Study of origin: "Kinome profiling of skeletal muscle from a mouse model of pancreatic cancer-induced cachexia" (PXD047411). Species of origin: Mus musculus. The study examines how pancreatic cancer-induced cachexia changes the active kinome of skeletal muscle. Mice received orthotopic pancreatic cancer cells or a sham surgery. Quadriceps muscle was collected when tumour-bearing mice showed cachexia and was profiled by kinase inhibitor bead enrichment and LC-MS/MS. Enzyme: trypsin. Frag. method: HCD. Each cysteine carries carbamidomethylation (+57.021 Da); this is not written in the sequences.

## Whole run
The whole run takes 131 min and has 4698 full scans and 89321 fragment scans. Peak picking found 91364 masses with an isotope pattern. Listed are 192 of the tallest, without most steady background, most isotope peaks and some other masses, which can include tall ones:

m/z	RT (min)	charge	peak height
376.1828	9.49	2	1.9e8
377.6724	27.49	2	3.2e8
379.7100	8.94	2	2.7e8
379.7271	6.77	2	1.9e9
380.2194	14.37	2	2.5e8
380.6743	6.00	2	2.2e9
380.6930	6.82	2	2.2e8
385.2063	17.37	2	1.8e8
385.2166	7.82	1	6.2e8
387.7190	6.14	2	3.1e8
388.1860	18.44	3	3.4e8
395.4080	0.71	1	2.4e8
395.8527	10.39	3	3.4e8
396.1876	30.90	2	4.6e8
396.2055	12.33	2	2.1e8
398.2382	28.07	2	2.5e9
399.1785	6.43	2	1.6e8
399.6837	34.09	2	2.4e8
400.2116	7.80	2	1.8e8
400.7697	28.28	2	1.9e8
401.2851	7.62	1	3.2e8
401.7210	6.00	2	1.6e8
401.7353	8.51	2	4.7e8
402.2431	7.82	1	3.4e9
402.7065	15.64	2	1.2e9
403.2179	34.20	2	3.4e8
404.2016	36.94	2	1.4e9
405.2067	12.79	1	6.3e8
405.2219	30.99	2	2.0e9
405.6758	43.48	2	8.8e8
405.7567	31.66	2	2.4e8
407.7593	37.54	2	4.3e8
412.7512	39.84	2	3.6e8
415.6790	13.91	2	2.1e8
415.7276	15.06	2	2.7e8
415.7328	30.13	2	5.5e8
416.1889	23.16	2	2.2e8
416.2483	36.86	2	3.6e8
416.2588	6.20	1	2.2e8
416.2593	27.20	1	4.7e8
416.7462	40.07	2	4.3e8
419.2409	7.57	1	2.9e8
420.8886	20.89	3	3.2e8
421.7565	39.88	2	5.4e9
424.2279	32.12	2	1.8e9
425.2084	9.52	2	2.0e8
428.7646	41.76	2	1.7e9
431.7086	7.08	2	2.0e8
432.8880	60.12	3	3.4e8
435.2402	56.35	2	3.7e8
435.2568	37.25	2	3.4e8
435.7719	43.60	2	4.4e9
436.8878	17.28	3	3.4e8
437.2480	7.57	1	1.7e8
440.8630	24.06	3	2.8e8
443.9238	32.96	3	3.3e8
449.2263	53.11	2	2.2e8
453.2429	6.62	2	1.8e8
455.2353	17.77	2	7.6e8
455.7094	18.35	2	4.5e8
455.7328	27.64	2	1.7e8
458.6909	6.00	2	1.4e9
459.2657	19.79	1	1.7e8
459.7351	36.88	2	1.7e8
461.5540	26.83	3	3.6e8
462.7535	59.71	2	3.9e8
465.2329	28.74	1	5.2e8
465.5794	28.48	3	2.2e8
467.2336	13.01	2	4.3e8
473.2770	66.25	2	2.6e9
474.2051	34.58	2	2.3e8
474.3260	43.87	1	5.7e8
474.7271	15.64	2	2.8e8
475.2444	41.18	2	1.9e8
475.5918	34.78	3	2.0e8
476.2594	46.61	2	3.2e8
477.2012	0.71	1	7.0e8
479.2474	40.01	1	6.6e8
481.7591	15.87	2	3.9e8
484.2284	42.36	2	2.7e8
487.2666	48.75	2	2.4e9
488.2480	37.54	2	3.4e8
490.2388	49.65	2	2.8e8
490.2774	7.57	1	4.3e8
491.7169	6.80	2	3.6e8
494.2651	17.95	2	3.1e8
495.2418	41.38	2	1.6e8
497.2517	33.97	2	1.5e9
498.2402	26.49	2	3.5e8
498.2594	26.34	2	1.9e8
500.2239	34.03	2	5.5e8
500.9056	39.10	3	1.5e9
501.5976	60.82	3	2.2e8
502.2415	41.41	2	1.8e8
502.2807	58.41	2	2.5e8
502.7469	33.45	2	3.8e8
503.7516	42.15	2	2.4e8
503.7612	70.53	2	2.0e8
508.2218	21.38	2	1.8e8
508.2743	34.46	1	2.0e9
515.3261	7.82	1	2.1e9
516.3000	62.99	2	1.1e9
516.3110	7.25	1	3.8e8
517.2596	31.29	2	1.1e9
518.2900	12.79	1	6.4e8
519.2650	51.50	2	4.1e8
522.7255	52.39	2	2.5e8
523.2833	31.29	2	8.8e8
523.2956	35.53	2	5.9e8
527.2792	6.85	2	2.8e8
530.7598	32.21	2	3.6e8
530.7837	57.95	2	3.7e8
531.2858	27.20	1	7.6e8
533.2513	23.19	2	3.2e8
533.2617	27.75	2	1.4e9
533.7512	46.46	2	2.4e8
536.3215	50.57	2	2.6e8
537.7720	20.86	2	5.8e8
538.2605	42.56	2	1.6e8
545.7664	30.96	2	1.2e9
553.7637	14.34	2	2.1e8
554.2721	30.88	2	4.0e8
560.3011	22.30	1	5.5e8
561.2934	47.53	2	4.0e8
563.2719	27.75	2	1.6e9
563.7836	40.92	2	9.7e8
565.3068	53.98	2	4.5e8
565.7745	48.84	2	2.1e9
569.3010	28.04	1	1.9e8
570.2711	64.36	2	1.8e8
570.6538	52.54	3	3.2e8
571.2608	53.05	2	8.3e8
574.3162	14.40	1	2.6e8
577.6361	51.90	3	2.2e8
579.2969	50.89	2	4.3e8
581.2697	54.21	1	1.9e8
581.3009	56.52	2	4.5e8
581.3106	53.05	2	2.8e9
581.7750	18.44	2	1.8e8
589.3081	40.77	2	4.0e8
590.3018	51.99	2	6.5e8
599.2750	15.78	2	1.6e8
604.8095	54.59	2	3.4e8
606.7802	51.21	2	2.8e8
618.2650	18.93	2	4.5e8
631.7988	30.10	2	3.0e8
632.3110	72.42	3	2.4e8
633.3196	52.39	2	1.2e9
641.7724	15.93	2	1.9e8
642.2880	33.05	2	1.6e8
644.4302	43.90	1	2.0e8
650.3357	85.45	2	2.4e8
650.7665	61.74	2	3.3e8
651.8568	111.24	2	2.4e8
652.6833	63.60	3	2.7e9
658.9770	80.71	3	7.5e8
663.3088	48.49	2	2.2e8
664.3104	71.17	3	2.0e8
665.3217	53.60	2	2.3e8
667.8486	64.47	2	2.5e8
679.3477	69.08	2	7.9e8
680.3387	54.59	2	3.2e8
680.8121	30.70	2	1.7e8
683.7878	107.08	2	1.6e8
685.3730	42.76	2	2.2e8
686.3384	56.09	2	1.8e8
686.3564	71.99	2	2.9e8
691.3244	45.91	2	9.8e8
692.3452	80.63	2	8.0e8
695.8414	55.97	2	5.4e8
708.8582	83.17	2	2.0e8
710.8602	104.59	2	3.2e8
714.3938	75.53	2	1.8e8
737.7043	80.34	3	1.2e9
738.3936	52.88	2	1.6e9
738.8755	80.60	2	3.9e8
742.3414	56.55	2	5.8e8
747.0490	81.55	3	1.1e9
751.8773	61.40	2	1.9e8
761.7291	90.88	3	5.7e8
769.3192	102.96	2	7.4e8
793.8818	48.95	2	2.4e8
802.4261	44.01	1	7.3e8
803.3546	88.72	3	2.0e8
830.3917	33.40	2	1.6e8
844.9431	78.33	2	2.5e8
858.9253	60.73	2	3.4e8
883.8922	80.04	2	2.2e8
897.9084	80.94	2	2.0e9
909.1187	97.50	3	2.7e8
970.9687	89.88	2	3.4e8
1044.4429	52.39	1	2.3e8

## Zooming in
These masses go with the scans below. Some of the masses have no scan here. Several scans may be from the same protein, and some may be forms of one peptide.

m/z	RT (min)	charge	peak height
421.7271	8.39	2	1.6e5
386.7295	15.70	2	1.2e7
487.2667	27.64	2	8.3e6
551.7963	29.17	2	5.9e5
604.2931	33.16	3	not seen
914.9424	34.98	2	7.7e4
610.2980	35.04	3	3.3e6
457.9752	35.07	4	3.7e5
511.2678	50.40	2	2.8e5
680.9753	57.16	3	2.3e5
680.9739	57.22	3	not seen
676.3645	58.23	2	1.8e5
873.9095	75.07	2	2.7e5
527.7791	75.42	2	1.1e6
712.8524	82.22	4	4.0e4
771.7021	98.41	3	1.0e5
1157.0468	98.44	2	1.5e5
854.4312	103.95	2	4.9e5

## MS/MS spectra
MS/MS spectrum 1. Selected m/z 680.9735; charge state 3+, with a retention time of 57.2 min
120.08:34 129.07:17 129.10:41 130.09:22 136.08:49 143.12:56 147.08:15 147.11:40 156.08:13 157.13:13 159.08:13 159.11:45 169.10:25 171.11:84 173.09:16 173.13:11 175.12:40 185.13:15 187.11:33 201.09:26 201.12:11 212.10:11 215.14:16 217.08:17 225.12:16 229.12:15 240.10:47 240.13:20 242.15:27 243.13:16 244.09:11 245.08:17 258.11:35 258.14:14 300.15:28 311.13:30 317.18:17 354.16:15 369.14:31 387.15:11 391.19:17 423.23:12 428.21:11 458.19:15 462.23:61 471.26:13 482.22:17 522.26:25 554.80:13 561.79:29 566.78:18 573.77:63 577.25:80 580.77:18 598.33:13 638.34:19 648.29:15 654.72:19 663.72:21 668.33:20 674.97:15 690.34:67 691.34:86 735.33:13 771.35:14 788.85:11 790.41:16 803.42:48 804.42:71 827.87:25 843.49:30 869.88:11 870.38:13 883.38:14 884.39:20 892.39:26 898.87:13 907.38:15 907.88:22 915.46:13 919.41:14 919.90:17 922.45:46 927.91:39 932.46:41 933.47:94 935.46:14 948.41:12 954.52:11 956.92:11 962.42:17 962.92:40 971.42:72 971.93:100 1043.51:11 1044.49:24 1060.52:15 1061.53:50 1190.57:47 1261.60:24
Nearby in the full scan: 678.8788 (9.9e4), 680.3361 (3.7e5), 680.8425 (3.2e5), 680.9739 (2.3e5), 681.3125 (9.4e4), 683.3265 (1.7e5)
Peptide candidates:
1. VSAENAAGLSEPSPPSAYQK with a calcium ion in place of two protons (+37.947 Da) (unlocalised) 35%
Fragment matches: {"y1-H2O": 129.10, "y1-NH3": 130.09, "immonium Y": 136.08, "y1": 147.11, "a2": 159.11, "b2-H2O": 169.10, "b2": 187.11, "b3-H2O": 240.13, "b3": 258.14, "p-H2O^3": 674.97, "y14^2": 735.33, "y7": 790.41, "y16^2": 827.87, "y17-H2O^2": 883.38, "y17^2": 892.39, "y18^2": 927.91, "y19-H2O^2": 962.42, "y19-NH3^2": 962.92, "y19^2": 971.42, "y19^2 iso1": 971.93}

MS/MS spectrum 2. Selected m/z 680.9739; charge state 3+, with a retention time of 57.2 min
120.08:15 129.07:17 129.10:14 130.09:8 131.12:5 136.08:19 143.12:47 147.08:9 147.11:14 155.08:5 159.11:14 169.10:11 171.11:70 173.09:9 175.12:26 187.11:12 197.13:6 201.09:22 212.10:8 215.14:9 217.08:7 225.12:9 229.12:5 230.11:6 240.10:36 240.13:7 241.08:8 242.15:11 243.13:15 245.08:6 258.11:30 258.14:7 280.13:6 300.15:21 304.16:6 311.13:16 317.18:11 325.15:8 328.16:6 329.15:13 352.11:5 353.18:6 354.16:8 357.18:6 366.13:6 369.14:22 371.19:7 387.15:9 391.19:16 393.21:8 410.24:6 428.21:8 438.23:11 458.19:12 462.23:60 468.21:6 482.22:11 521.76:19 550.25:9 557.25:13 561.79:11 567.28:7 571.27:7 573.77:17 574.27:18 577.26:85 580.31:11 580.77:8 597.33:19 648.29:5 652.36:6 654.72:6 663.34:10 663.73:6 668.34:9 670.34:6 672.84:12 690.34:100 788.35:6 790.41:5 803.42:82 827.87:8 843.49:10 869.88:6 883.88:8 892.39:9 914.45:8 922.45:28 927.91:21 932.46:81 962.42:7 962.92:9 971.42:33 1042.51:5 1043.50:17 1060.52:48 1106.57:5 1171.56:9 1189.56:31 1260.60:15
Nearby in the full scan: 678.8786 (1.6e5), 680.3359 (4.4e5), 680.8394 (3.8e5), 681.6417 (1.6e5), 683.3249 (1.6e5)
Peptide candidates:
1. VSAENAAGLSEPSPPSAYQK with a calcium ion in place of two protons (+37.947 Da) (unlocalised) 40%
Fragment matches: {"y1-H2O": 129.10, "y1-NH3": 130.09, "immonium Y": 136.08, "y1": 147.11, "a2": 159.11, "b2-H2O": 169.10, "b2": 187.11, "b3-H2O": 240.13, "b3": 258.14, "y3": 438.23, "y7": 790.41, "y16^2": 827.87, "y17-NH3^2": 883.88, "y17^2": 892.39, "y18^2": 927.91, "y19-H2O^2": 962.42, "y19-NH3^2": 962.92, "y19^2": 971.42}

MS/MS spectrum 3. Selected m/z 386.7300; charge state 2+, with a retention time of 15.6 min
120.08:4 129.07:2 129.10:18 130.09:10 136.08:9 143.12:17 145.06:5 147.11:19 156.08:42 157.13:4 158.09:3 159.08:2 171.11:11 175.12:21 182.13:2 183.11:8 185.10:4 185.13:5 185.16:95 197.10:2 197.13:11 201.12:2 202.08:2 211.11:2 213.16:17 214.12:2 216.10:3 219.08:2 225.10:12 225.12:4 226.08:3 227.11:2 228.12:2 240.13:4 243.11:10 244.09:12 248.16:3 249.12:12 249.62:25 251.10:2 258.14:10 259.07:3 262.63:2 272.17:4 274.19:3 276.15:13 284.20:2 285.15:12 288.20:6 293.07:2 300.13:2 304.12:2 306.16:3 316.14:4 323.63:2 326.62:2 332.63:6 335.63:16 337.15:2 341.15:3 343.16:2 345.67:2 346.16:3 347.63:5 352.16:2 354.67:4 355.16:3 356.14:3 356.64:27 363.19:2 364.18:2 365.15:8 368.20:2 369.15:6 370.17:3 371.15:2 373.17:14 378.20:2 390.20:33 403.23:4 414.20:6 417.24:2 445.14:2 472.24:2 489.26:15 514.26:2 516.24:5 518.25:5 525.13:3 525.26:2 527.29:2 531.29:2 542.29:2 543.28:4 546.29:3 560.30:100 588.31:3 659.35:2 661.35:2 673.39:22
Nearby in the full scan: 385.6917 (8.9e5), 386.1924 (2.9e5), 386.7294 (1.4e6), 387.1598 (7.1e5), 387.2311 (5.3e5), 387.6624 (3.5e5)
Peptide candidates:
1. VIAVNEK 99%
Fragment matches: {"y1-H2O": 129.10, "y1-NH3": 130.09, "internal AV-CO": 143.12, "y1": 147.11, "internal IA-CO": 157.13, "internal AV": 171.11, "internal IA": 185.13, "a2": 185.16, "b2": 213.16, "internal VN": 214.12, "internal NE-CO": 216.10, "internal NE-H2O": 226.08, "internal NE": 244.09, "y2-H2O": 258.14, "y2": 276.15, "b3": 284.20, "internal AVN": 285.15, "internal VNE": 343.16, "y3-NH3": 373.17, "y3": 390.20, "internal AVNE": 414.20, "y4-NH3": 472.24, "y4": 489.26, "y5-H2O": 542.29, "y5-NH3": 543.28, "y5": 560.30, "y6": 673.39}

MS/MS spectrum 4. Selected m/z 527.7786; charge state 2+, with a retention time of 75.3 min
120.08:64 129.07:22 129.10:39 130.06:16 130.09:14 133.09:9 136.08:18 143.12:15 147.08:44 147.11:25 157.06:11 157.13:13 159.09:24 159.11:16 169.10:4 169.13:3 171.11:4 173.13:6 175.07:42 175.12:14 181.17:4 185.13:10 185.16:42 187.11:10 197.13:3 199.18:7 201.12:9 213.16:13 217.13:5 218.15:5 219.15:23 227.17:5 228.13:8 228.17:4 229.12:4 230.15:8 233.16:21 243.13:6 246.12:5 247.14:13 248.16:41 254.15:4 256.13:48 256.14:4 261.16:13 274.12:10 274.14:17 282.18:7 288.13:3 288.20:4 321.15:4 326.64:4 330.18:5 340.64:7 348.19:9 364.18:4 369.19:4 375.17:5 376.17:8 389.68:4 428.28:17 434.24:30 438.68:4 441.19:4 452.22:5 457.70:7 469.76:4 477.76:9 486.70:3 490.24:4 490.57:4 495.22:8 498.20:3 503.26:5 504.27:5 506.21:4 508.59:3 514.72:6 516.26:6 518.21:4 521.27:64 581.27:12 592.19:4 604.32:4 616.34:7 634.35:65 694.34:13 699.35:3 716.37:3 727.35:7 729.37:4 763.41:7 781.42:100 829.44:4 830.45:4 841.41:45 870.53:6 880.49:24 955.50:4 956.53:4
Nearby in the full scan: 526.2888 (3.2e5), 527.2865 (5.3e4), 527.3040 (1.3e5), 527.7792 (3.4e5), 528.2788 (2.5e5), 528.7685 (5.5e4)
Peptide candidates:
1. SSVFLSWTK 99%
Fragment matches: {"immonium F": 120.08, "y1-H2O": 129.10, "y1-NH3": 130.09, "a2": 147.08, "y1": 147.11, "b2-H2O": 157.06, "immonium W": 159.09, "internal SV-CO": 159.11, "internal SV-H2O": 169.10, "internal LS-CO": 173.13, "b2": 175.07, "internal SV": 187.11, "internal LS": 201.12, "internal VF-CO": 219.15, "y2-H2O": 230.15, "internal FL-CO": 233.16, "internal SW-CO": 246.12, "internal VF": 247.14, "y2": 248.16, "b3-H2O": 256.13, "internal FL": 261.16, "internal SW": 274.12, "b3": 274.14, "internal WT": 288.13, "internal FLS-H2O": 330.18, "internal FLS": 348.19, "internal SWT": 375.17, "y3": 434.24, "y4-H2O": 503.26, "y4": 521.27, "y5-H2O": 616.34, "y5": 634.35, "y6-H2O": 763.41, "y6": 781.42, "y7": 880.49}

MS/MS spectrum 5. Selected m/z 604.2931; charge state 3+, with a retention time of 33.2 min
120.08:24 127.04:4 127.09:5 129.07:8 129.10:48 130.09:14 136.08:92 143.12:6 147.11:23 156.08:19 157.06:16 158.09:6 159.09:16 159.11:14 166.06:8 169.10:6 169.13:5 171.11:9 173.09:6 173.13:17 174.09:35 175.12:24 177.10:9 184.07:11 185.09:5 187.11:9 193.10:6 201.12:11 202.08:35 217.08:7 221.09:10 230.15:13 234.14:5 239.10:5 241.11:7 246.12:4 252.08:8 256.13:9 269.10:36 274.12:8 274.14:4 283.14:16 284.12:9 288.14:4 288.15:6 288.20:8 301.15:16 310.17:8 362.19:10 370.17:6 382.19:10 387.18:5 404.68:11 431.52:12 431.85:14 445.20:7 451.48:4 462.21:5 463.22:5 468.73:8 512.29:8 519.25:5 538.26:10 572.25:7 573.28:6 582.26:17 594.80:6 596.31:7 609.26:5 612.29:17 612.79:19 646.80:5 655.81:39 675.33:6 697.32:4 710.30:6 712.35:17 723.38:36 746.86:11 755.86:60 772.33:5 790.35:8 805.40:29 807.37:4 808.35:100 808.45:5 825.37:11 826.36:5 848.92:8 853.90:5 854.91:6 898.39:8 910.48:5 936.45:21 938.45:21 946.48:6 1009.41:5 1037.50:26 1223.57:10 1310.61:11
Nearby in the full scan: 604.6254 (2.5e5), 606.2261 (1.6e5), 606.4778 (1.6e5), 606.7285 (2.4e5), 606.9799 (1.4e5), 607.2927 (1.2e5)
Peptide candidates:
1. NSVSLSWTKPEHD[Dehydrated]GGSK 80%
Fragment matches: {"y1-H2O": 129.10, "y1-NH3": 130.09, "y1": 147.11, "immonium W": 159.09, "internal SV-CO": 159.11, "internal SV-H2O": 169.10, "internal SL-CO": 173.13, "a2": 174.09, "b2-H2O": 184.07, "internal SV": 187.11, "internal SL": 201.12, "b2": 202.08, "internal TK": 230.15, "y2": 234.14, "internal SW-CO": 246.12, "internal SW": 274.12, "y3-NH3": 274.14, "b3-H2O": 283.14, "b3-NH3": 284.12, "internal WT": 288.14, "internal SLS": 288.15, "b3": 301.15, "b4-H2O": 370.17, "y8^2": 404.68, "y5": 445.20, "y9^2": 468.73, "y10^2": 519.25, "y6": 582.26, "y11^2": 612.29, "y11^2 iso1": 612.79, "y12-H2O^2": 646.80, "y12^2": 655.81, "b12-NH3^2": 675.33, "y13^2": 712.35, "y14-H2O^2": 746.86, "y14^2": 755.86, "y8-H2O": 790.35, "y15^2": 805.40, "y8": 808.35, "y16^2": 848.92, "y9": 936.45, "y10": 1037.50, "y11": 1223.57, "y12": 1310.61}

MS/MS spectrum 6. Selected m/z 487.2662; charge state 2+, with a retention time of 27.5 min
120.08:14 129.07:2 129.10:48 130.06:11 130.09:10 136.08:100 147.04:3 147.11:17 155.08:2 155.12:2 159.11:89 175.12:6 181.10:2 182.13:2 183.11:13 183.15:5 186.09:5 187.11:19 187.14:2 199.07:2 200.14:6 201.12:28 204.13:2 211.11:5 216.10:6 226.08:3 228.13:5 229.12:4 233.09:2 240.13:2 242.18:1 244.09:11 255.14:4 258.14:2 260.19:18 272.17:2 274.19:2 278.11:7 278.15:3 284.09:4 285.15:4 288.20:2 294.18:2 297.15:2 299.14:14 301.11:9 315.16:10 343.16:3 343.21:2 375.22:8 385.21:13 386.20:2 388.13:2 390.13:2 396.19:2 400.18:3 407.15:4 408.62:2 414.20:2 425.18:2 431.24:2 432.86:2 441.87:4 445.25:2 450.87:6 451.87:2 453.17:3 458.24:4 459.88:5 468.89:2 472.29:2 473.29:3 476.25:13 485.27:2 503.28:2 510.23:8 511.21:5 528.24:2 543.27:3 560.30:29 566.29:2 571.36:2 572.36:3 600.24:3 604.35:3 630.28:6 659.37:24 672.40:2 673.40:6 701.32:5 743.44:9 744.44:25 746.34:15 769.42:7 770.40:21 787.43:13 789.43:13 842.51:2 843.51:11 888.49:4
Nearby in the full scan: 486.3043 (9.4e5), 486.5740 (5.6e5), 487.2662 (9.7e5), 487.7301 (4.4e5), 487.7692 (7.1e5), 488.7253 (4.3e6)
Peptide candidates:
1. SVQVGQDLK 99%
Fragment matches: {"y1-H2O": 129.10, "y1-NH3": 130.09, "y1": 147.11, "a2": 159.11, "b2": 187.11, "y2-H2O": 242.18, "y2": 260.19, "internal QVG": 285.15, "b3-H2O": 297.15, "internal GQD": 301.11, "b3": 315.16, "y3": 375.22, "y7-H2O^2": 385.21, "internal VGQD": 400.18, "internal GQDL": 414.20, "y4-H2O": 485.27, "y4": 503.28, "y5-NH3": 543.27, "y5": 560.30, "y6": 659.37, "y7-H2O": 769.42, "y7-NH3": 770.40, "y7": 787.43}

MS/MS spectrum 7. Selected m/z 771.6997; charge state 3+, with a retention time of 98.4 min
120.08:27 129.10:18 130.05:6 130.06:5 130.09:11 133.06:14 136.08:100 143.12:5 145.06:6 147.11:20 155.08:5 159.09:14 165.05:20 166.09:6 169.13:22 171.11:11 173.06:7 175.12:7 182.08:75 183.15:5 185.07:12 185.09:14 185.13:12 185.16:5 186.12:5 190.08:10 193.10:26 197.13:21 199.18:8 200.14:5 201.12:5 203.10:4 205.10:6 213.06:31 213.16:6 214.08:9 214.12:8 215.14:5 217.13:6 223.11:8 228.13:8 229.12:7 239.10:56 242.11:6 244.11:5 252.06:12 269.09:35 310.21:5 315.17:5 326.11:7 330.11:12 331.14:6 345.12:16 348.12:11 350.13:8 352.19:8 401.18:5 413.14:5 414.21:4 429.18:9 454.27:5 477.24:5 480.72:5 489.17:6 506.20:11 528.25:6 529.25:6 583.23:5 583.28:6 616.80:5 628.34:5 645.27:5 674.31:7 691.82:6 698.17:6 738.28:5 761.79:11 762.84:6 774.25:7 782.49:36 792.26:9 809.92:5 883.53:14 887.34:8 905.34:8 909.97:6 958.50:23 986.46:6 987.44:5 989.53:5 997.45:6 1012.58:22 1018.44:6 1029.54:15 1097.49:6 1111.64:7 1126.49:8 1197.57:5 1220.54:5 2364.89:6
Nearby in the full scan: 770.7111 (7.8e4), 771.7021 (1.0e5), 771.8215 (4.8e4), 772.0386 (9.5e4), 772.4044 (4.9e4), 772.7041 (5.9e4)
Peptide candidates:
1. ESMVVQWHEPINNGGSPVIGY 90%
Fragment matches: {"immonium Y": 136.08, "immonium W": 159.09, "y1": 182.08, "y2": 239.10, "internal GSP": 242.11, "internal PVI": 310.21, "b3-H2O": 330.11, "b3": 348.12, "y3": 352.19, "internal VQW": 414.21, "b4-H2O": 429.18, "internal HEPI": 477.24, "b5-H2O": 528.25, "b6": 674.31, "b8": 997.45, "b9": 1126.49}

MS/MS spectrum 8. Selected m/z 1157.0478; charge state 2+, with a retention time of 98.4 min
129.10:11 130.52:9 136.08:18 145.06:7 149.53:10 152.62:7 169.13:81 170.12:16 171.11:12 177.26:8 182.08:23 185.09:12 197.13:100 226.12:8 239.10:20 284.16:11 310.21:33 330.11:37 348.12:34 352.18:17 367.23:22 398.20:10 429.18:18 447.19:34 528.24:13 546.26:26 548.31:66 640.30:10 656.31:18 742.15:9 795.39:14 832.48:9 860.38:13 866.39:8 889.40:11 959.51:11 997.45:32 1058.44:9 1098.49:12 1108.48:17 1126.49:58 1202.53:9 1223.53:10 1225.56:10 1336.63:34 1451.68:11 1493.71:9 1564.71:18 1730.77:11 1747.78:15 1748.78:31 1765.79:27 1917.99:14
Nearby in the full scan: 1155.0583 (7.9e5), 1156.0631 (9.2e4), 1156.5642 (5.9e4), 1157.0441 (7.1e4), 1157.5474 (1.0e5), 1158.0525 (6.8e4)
Same neutral mass as scan 7, in a different charge state and at about the same time. Recurring here: that scan's b3, b8, b9, y1, y2 and y3.
Peptide candidates:
1. ESMVVQWHEPINNGGSPVIGY 99%
Fragment matches: {"immonium Y": 136.08, "internal GS": 145.06, "internal PV-CO": 169.13, "internal IG": 171.11, "y1": 182.08, "internal SP": 185.09, "internal PV": 197.13, "y2": 239.10, "internal SPV": 284.16, "internal PVI": 310.21, "b3-H2O": 330.11, "b3": 348.12, "y3": 352.18, "internal PVIG": 367.23, "b4-H2O": 429.18, "b4": 447.19, "b5-H2O": 528.24, "b5": 546.26, "y5": 548.31, "b6-H2O": 656.31, "b8": 997.45, "a9": 1098.49, "b9-H2O": 1108.48, "b9": 1126.49, "b11": 1336.63, "b13": 1564.71, "b16-H2O": 1747.78, "b16-H2O iso1": 1748.78, "b16": 1765.79}

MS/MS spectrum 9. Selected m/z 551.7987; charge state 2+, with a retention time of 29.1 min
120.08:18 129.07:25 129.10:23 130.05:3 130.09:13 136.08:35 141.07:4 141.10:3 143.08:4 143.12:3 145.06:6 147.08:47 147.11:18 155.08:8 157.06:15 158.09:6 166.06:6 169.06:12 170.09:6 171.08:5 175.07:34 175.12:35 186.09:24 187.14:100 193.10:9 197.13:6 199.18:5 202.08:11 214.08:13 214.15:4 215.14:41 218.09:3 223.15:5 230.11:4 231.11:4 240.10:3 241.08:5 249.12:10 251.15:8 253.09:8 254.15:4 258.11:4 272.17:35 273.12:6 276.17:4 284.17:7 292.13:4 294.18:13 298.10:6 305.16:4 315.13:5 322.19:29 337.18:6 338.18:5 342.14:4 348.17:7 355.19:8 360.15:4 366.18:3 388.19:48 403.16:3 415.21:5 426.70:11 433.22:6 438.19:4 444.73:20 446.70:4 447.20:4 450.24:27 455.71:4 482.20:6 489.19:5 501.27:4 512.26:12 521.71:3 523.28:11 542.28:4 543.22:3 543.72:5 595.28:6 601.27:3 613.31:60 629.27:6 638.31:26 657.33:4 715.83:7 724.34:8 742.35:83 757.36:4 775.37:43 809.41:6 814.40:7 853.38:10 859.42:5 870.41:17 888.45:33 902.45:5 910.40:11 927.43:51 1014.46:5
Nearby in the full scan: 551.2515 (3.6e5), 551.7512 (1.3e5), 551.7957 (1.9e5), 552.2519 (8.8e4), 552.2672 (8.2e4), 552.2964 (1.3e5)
Peptide candidates:
1. TIIHDTQFK 99%
Fragment matches: {"immonium F": 120.08, "y1-H2O": 129.10, "y1-NH3": 130.09, "y1": 147.11, "a2": 187.14, "b2-H2O": 197.13, "b2": 215.14, "y2-H2O": 276.17, "y2": 294.18, "internal IHD": 366.18, "y6^2": 388.19, "y7^2": 444.73, "internal HDTQ": 482.20, "y8^2": 501.27, "y4": 523.28, "y5": 638.31, "y6-H2O": 757.36, "y6": 775.37, "b7": 809.41, "y7": 888.45}

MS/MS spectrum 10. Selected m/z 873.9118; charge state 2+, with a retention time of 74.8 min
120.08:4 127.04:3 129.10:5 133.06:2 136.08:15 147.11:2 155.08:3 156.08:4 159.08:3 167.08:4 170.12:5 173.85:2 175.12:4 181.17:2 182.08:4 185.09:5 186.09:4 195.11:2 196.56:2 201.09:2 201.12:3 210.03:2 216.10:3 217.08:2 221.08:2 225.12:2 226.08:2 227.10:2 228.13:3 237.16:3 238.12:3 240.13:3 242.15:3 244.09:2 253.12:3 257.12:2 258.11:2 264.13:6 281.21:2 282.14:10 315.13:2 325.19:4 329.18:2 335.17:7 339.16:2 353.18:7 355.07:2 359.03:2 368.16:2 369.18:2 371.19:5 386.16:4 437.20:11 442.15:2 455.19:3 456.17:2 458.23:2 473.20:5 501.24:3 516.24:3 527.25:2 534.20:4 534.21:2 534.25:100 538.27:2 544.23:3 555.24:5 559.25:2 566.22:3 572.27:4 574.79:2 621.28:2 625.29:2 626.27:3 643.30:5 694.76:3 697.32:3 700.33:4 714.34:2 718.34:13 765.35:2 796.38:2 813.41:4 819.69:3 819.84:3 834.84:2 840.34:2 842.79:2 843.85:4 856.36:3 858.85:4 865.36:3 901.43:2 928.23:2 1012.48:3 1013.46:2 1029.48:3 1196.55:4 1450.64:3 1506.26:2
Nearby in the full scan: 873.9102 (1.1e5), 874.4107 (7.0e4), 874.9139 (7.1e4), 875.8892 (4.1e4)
Peptide candidates:
1. VSAENAAGLSEPSPPSAY 99%
Fragment matches: {"immonium Y": 136.08, "internal SA": 159.08, "internal PS-H2O": 167.08, "y1": 182.08, "internal PS": 185.09, "internal NA": 186.09, "internal PP": 195.11, "internal AE": 201.09, "internal LS": 201.12, "internal EN-CO": 216.10, "internal SE": 217.08, "internal EN-H2O": 226.08, "internal EP": 227.10, "b3-H2O": 240.13, "internal AGL": 242.15, "internal EN": 244.09, "y2": 253.12, "internal NAA": 257.12, "internal PSP-H2O": 264.13, "internal PSP": 282.14, "internal AEN": 315.13, "internal AGLS": 329.18, "internal PPSA": 353.18, "b4-H2O": 369.18, "internal AENA": 386.16, "y4": 437.20, "b5": 501.24, "y5-H2O": 516.24, "y5": 534.25, "b6-NH3": 555.24, "b6": 572.27, "y6": 621.28, "b7-H2O": 625.29, "b7-NH3": 626.27, "b7": 643.30, "b8": 700.33, "y7": 718.34, "b9-NH3": 796.38, "b9": 813.41, "b11": 1029.48, "b13-NH3": 1196.55}

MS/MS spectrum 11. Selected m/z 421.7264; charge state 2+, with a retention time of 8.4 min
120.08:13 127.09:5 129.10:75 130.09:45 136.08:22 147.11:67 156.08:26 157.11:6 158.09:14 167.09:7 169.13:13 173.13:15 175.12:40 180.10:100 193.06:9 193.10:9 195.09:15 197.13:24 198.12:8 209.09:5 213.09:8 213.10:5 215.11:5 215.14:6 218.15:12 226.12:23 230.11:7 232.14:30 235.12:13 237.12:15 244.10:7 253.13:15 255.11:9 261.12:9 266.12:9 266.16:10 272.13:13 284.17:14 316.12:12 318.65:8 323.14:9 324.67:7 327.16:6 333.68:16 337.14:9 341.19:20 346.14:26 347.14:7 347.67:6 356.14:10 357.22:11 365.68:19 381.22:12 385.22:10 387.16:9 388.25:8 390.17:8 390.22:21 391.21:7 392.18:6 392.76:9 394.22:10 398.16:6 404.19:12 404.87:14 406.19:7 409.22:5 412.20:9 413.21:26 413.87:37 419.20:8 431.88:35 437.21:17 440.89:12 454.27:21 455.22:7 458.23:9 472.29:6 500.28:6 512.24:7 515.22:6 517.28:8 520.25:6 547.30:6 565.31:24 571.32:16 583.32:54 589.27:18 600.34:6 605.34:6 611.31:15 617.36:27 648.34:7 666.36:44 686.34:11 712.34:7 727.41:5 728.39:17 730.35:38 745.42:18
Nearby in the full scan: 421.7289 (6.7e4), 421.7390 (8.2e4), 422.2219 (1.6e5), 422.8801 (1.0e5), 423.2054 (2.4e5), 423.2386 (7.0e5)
Peptide candidates:
1. RDLPEGR 90%
Fragment matches: {"y1-H2O": 157.11, "y1-NH3": 158.09, "y1": 175.12, "y2-NH3": 215.11, "y2": 232.14, "b2-NH3": 255.11, "b2": 272.13, "a3": 357.22, "b3": 385.22, "p-NH3^2": 413.21, "y4": 458.23, "y5": 571.32, "a5": 583.32, "b5": 611.31, "y6": 686.34}

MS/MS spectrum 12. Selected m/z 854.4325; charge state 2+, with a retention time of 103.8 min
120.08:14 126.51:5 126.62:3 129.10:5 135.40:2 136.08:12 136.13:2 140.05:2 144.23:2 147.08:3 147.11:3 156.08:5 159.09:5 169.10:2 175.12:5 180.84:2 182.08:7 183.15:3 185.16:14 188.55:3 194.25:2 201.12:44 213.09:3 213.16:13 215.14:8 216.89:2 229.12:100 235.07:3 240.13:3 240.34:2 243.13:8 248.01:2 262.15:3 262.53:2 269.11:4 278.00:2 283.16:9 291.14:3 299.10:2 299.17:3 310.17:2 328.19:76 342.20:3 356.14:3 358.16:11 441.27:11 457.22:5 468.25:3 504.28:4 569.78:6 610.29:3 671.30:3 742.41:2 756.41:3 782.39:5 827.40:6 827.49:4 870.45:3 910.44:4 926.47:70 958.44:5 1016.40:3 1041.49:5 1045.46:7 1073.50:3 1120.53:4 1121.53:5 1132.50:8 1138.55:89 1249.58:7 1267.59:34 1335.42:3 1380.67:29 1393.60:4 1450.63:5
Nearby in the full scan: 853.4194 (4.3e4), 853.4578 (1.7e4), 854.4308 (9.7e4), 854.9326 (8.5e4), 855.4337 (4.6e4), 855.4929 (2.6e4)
Peptide candidates:
1. DLVIEPDVRPAFSSY 99%
Fragment matches: {"immonium F": 120.08, "immonium Y": 136.08, "internal PA": 169.10, "y1": 182.08, "internal LV-CO": 185.16, "a2": 201.12, "internal PD": 213.09, "internal LV": 213.16, "internal IE-CO": 215.14, "b2": 229.12, "internal IE": 243.13, "y2": 269.11, "b3-H2O": 310.17, "b3": 328.19, "internal VIE": 342.20, "y3": 356.14, "b4": 441.27, "internal PDVR": 468.25, "y10^2": 569.78, "y6": 671.30, "b7": 782.39, "y7": 827.40, "y8": 926.47, "y9": 1041.49, "y10-H2O": 1120.53, "y10": 1138.55, "y11-H2O": 1249.58, "y11": 1267.59, "y12": 1380.67}

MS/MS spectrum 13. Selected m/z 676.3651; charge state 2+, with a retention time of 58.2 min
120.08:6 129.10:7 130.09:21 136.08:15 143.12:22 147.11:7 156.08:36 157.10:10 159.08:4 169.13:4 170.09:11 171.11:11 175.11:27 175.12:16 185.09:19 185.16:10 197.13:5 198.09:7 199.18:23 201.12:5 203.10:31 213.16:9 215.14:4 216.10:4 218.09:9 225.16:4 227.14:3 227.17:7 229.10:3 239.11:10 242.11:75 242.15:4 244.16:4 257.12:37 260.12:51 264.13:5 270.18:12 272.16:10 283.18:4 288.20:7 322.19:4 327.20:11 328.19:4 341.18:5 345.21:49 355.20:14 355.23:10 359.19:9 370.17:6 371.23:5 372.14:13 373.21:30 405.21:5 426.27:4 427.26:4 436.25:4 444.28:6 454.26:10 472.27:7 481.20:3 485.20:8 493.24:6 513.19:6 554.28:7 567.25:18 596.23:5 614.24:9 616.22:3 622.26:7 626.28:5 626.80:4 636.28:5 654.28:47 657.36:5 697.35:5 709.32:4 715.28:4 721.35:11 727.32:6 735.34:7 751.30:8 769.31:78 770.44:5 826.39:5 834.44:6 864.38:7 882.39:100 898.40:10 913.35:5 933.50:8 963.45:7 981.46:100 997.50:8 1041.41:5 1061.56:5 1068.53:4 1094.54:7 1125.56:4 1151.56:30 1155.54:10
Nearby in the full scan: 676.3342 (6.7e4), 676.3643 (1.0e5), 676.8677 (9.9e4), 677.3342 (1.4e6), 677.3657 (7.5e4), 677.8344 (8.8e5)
Peptide candidates:
1. IIQYIVEM[Oxidation]QAK 90%
Fragment matches: {"y1-H2O": 129.10, "y1-NH3": 130.09, "immonium Y": 136.08, "y1": 147.11, "a2": 199.18, "y2-NH3": 201.12, "b2": 227.17, "b3": 355.23, "y4": 493.24, "y9-H2O^2": 554.28, "y6-CH4SO": 657.36, "y6": 721.35, "y7-CH4SO": 770.44, "y7": 834.44, "y8-CH4SO": 933.50, "y8": 997.50, "y9-CH4SO": 1061.56, "y9": 1125.56}

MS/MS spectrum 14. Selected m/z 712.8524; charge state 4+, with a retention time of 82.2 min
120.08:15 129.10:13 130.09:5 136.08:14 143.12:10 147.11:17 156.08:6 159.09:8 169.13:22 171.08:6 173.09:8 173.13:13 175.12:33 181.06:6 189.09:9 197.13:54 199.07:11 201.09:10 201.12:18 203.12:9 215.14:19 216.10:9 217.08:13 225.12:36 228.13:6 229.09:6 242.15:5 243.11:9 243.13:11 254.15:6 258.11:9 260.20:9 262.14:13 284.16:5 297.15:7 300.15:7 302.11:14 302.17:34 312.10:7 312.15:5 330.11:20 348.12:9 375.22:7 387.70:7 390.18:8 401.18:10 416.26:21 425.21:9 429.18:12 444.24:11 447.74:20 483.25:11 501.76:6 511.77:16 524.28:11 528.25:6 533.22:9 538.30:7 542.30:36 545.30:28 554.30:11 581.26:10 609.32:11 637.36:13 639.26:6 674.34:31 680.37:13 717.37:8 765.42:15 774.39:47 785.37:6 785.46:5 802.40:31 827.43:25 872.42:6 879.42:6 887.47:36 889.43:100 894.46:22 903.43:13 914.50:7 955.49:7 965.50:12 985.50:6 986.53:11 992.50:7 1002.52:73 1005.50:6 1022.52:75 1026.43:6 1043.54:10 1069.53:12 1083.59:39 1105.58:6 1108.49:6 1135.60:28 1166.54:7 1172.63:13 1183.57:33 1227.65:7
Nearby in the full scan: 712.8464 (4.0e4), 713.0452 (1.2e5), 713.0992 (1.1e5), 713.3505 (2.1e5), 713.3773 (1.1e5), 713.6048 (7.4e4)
Compared with scan 8, the neutral mass is about 535.30 Da heavier. Recurring here: that scan's b3. Moved by the same mass: scan 8's y1 to 717.37 (y5 here), y2 to 774.39 (y6 here), y3 to 887.47 (y7 here), y5 to 1083.59 (y9 here).
Peptide candidates:
1. ESMVVQWHEPINNGGSPVIGYHLER 90%
Fragment matches: {"immonium Y": 136.08, "immonium W": 159.09, "y1": 175.12, "a2": 189.09, "b2-H2O": 199.07, "b2": 217.08, "internal NGG": 229.09, "internal SPV": 284.16, "b3-H2O": 330.11, "b3": 348.12, "y6^2": 387.70, "b4-H2O": 429.18, "y7^2": 444.24, "b5-H2O": 528.25, "y9^2": 542.30, "y4": 554.30, "y5": 717.37, "y6": 774.39, "y7": 887.47, "y9": 1083.59, "b9-H2O": 1108.49, "y11": 1227.65}
Likely also present: VPAQQLQEAGILSQEELQR, 3+, precursor 713.05. Ions: b2 197.13, y3 416.26, b5 524.28, y4 545.30, b6 637.36, y5 674.34, b7 765.42, y6 802.40, y7 889.43, b8 894.46, b9 965.50, y8 1002.52, b10 1022.52, b11 1135.60, y10 1172.63

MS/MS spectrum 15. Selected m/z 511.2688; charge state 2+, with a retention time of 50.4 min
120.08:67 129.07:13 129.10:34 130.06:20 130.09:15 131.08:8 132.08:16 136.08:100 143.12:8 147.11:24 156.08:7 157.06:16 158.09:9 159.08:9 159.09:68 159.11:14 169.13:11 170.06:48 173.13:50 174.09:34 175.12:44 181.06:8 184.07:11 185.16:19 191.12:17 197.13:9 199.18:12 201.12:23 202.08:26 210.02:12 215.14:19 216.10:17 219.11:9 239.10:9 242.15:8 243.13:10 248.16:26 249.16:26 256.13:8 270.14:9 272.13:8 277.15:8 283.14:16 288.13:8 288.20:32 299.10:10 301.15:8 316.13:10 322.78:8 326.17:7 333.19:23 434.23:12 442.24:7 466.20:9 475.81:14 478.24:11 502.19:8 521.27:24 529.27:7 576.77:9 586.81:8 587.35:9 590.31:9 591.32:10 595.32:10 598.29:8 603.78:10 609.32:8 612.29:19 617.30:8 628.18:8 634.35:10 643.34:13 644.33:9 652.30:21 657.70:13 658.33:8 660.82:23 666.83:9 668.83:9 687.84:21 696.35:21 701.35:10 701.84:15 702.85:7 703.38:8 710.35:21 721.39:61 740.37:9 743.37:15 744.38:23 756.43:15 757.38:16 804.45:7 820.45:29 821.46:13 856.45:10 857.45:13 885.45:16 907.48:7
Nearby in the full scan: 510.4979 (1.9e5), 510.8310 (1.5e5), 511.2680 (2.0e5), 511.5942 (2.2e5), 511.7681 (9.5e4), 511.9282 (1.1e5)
Peptide candidates:
1. NSVSLSWTK 99%
Fragment matches: {"y1-H2O": 129.10, "y1-NH3": 130.09, "y1": 147.11, "immonium W": 159.09, "a2": 174.09, "b2-H2O": 184.07, "b2": 202.08, "y2": 248.16, "b3-H2O": 283.14, "b3": 301.15, "y3": 434.23, "y4": 521.27, "y5": 634.35, "y6-H2O": 703.38, "y6": 721.39, "y7": 820.45, "y8": 907.48}

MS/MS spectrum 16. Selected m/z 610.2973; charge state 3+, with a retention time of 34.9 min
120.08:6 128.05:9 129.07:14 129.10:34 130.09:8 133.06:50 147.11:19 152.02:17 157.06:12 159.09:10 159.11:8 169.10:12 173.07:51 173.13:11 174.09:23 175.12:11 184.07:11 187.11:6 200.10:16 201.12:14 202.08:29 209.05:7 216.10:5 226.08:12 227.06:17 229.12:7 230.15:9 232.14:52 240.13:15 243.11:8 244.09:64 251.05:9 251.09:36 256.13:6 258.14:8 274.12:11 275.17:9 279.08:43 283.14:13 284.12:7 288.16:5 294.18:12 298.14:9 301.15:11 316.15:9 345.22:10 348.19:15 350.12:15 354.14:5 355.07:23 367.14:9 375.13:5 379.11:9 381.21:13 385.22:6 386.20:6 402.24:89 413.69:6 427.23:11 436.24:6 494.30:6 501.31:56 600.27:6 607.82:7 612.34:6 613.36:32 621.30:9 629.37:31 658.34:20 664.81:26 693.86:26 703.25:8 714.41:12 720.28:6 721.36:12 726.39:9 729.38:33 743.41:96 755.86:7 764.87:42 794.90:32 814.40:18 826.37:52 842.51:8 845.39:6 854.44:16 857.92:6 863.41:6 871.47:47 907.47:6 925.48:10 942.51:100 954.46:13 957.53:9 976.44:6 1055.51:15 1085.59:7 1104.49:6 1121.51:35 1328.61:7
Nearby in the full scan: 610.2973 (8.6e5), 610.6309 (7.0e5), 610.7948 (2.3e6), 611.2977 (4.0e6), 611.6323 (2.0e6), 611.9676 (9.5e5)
Compared with scan 15, this peptide measures about 807.35 Da heavier. Recurring here: that scan's b2, b3 and y1. Moved by the same mass: scan 15's y2 to 1055.51 (y10 here), y4 to 1328.61 (y12 here).
Peptide candidates:
1. NSVSLSWTKPEHDGGSK 99%
Fragment matches: {"y1-H2O": 129.10, "y1-NH3": 130.09, "y1": 147.11, "immonium W": 159.09, "a2": 174.09, "b2-H2O": 184.07, "b2": 202.08, "b3-H2O": 283.14, "b3-NH3": 284.12, "b3": 301.15, "y4": 348.19, "y8^2": 413.69, "y6": 600.27, "y11^2": 621.30, "y12^2": 664.81, "y13^2": 721.36, "y14-H2O^2": 755.86, "y14^2": 764.87, "y15^2": 814.40, "y8": 826.37, "y16^2": 857.92, "y9": 954.46, "y10": 1055.51, "y12": 1328.61}
Likely also present: DQMAATEQDKTPLQQK, 3+, precursor 611.30. Ions: b2 244.09, y2 275.17, b3 375.13, y5 613.36, y6 714.41, y7 842.51, y8 957.53, y9 1085.59

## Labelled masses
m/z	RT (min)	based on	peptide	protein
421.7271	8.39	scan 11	RDLPEGR	Ttn
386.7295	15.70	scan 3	VIAVNEK	Ttn
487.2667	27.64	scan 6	SVQVGQDLK	Ttn
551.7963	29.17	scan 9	TIIHDTQFK	Ttn
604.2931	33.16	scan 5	NSVSLSWTKPEHD[Dehydrated]GGSK (uncertain)	Ttn, if the peptide is right
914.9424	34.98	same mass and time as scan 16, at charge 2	NSVSLSWTKPEHDGGSK	Ttn
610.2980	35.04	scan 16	NSVSLSWTKPEHDGGSK	Ttn
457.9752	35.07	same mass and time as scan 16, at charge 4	NSVSLSWTKPEHDGGSK	Ttn
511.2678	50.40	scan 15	NSVSLSWTK	Ttn
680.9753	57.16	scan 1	VSAENAAGLSEPSPPSAYQK + a calcium ion in place of two protons (+37.947 Da) (site open) (only a guess)	Ttn, if the peptide is right
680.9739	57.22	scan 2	VSAENAAGLSEPSPPSAYQK plus a calcium ion in place of two protons (+37.947 Da), site not determined (only a guess)	Ttn, if the peptide is right
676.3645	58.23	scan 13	IIQYIVEM[Oxidation]QAK	Ttn
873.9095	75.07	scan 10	VSAENAAGLSEPSPPSAY	Ttn
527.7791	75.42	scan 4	SSVFLSWTK	Ttn
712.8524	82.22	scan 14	ESMVVQWHEPINNGGSPVIGYHLER	Ttn
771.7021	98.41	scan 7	ESMVVQWHEPINNGGSPVIGY	Ttn
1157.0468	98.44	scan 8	ESMVVQWHEPINNGGSPVIGY	Ttn
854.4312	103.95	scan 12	DLVIEPDVRPAFSSY	Ttn

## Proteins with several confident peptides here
- Scans 3, 4, 6, 7, 8, 9, 10, 11, 12, 13, 14, 15 and 16: 12 peptides of Titin (Ttn, A2ASS6). These scans cover residues 24600-24617, 24641-24649, 24934-24961, 24992-24998, 25014-25037, 25226-25250, 25264-25272 and 25349-25355 of its 35213 residues. Scans 1, 2 and 5 may belong here too.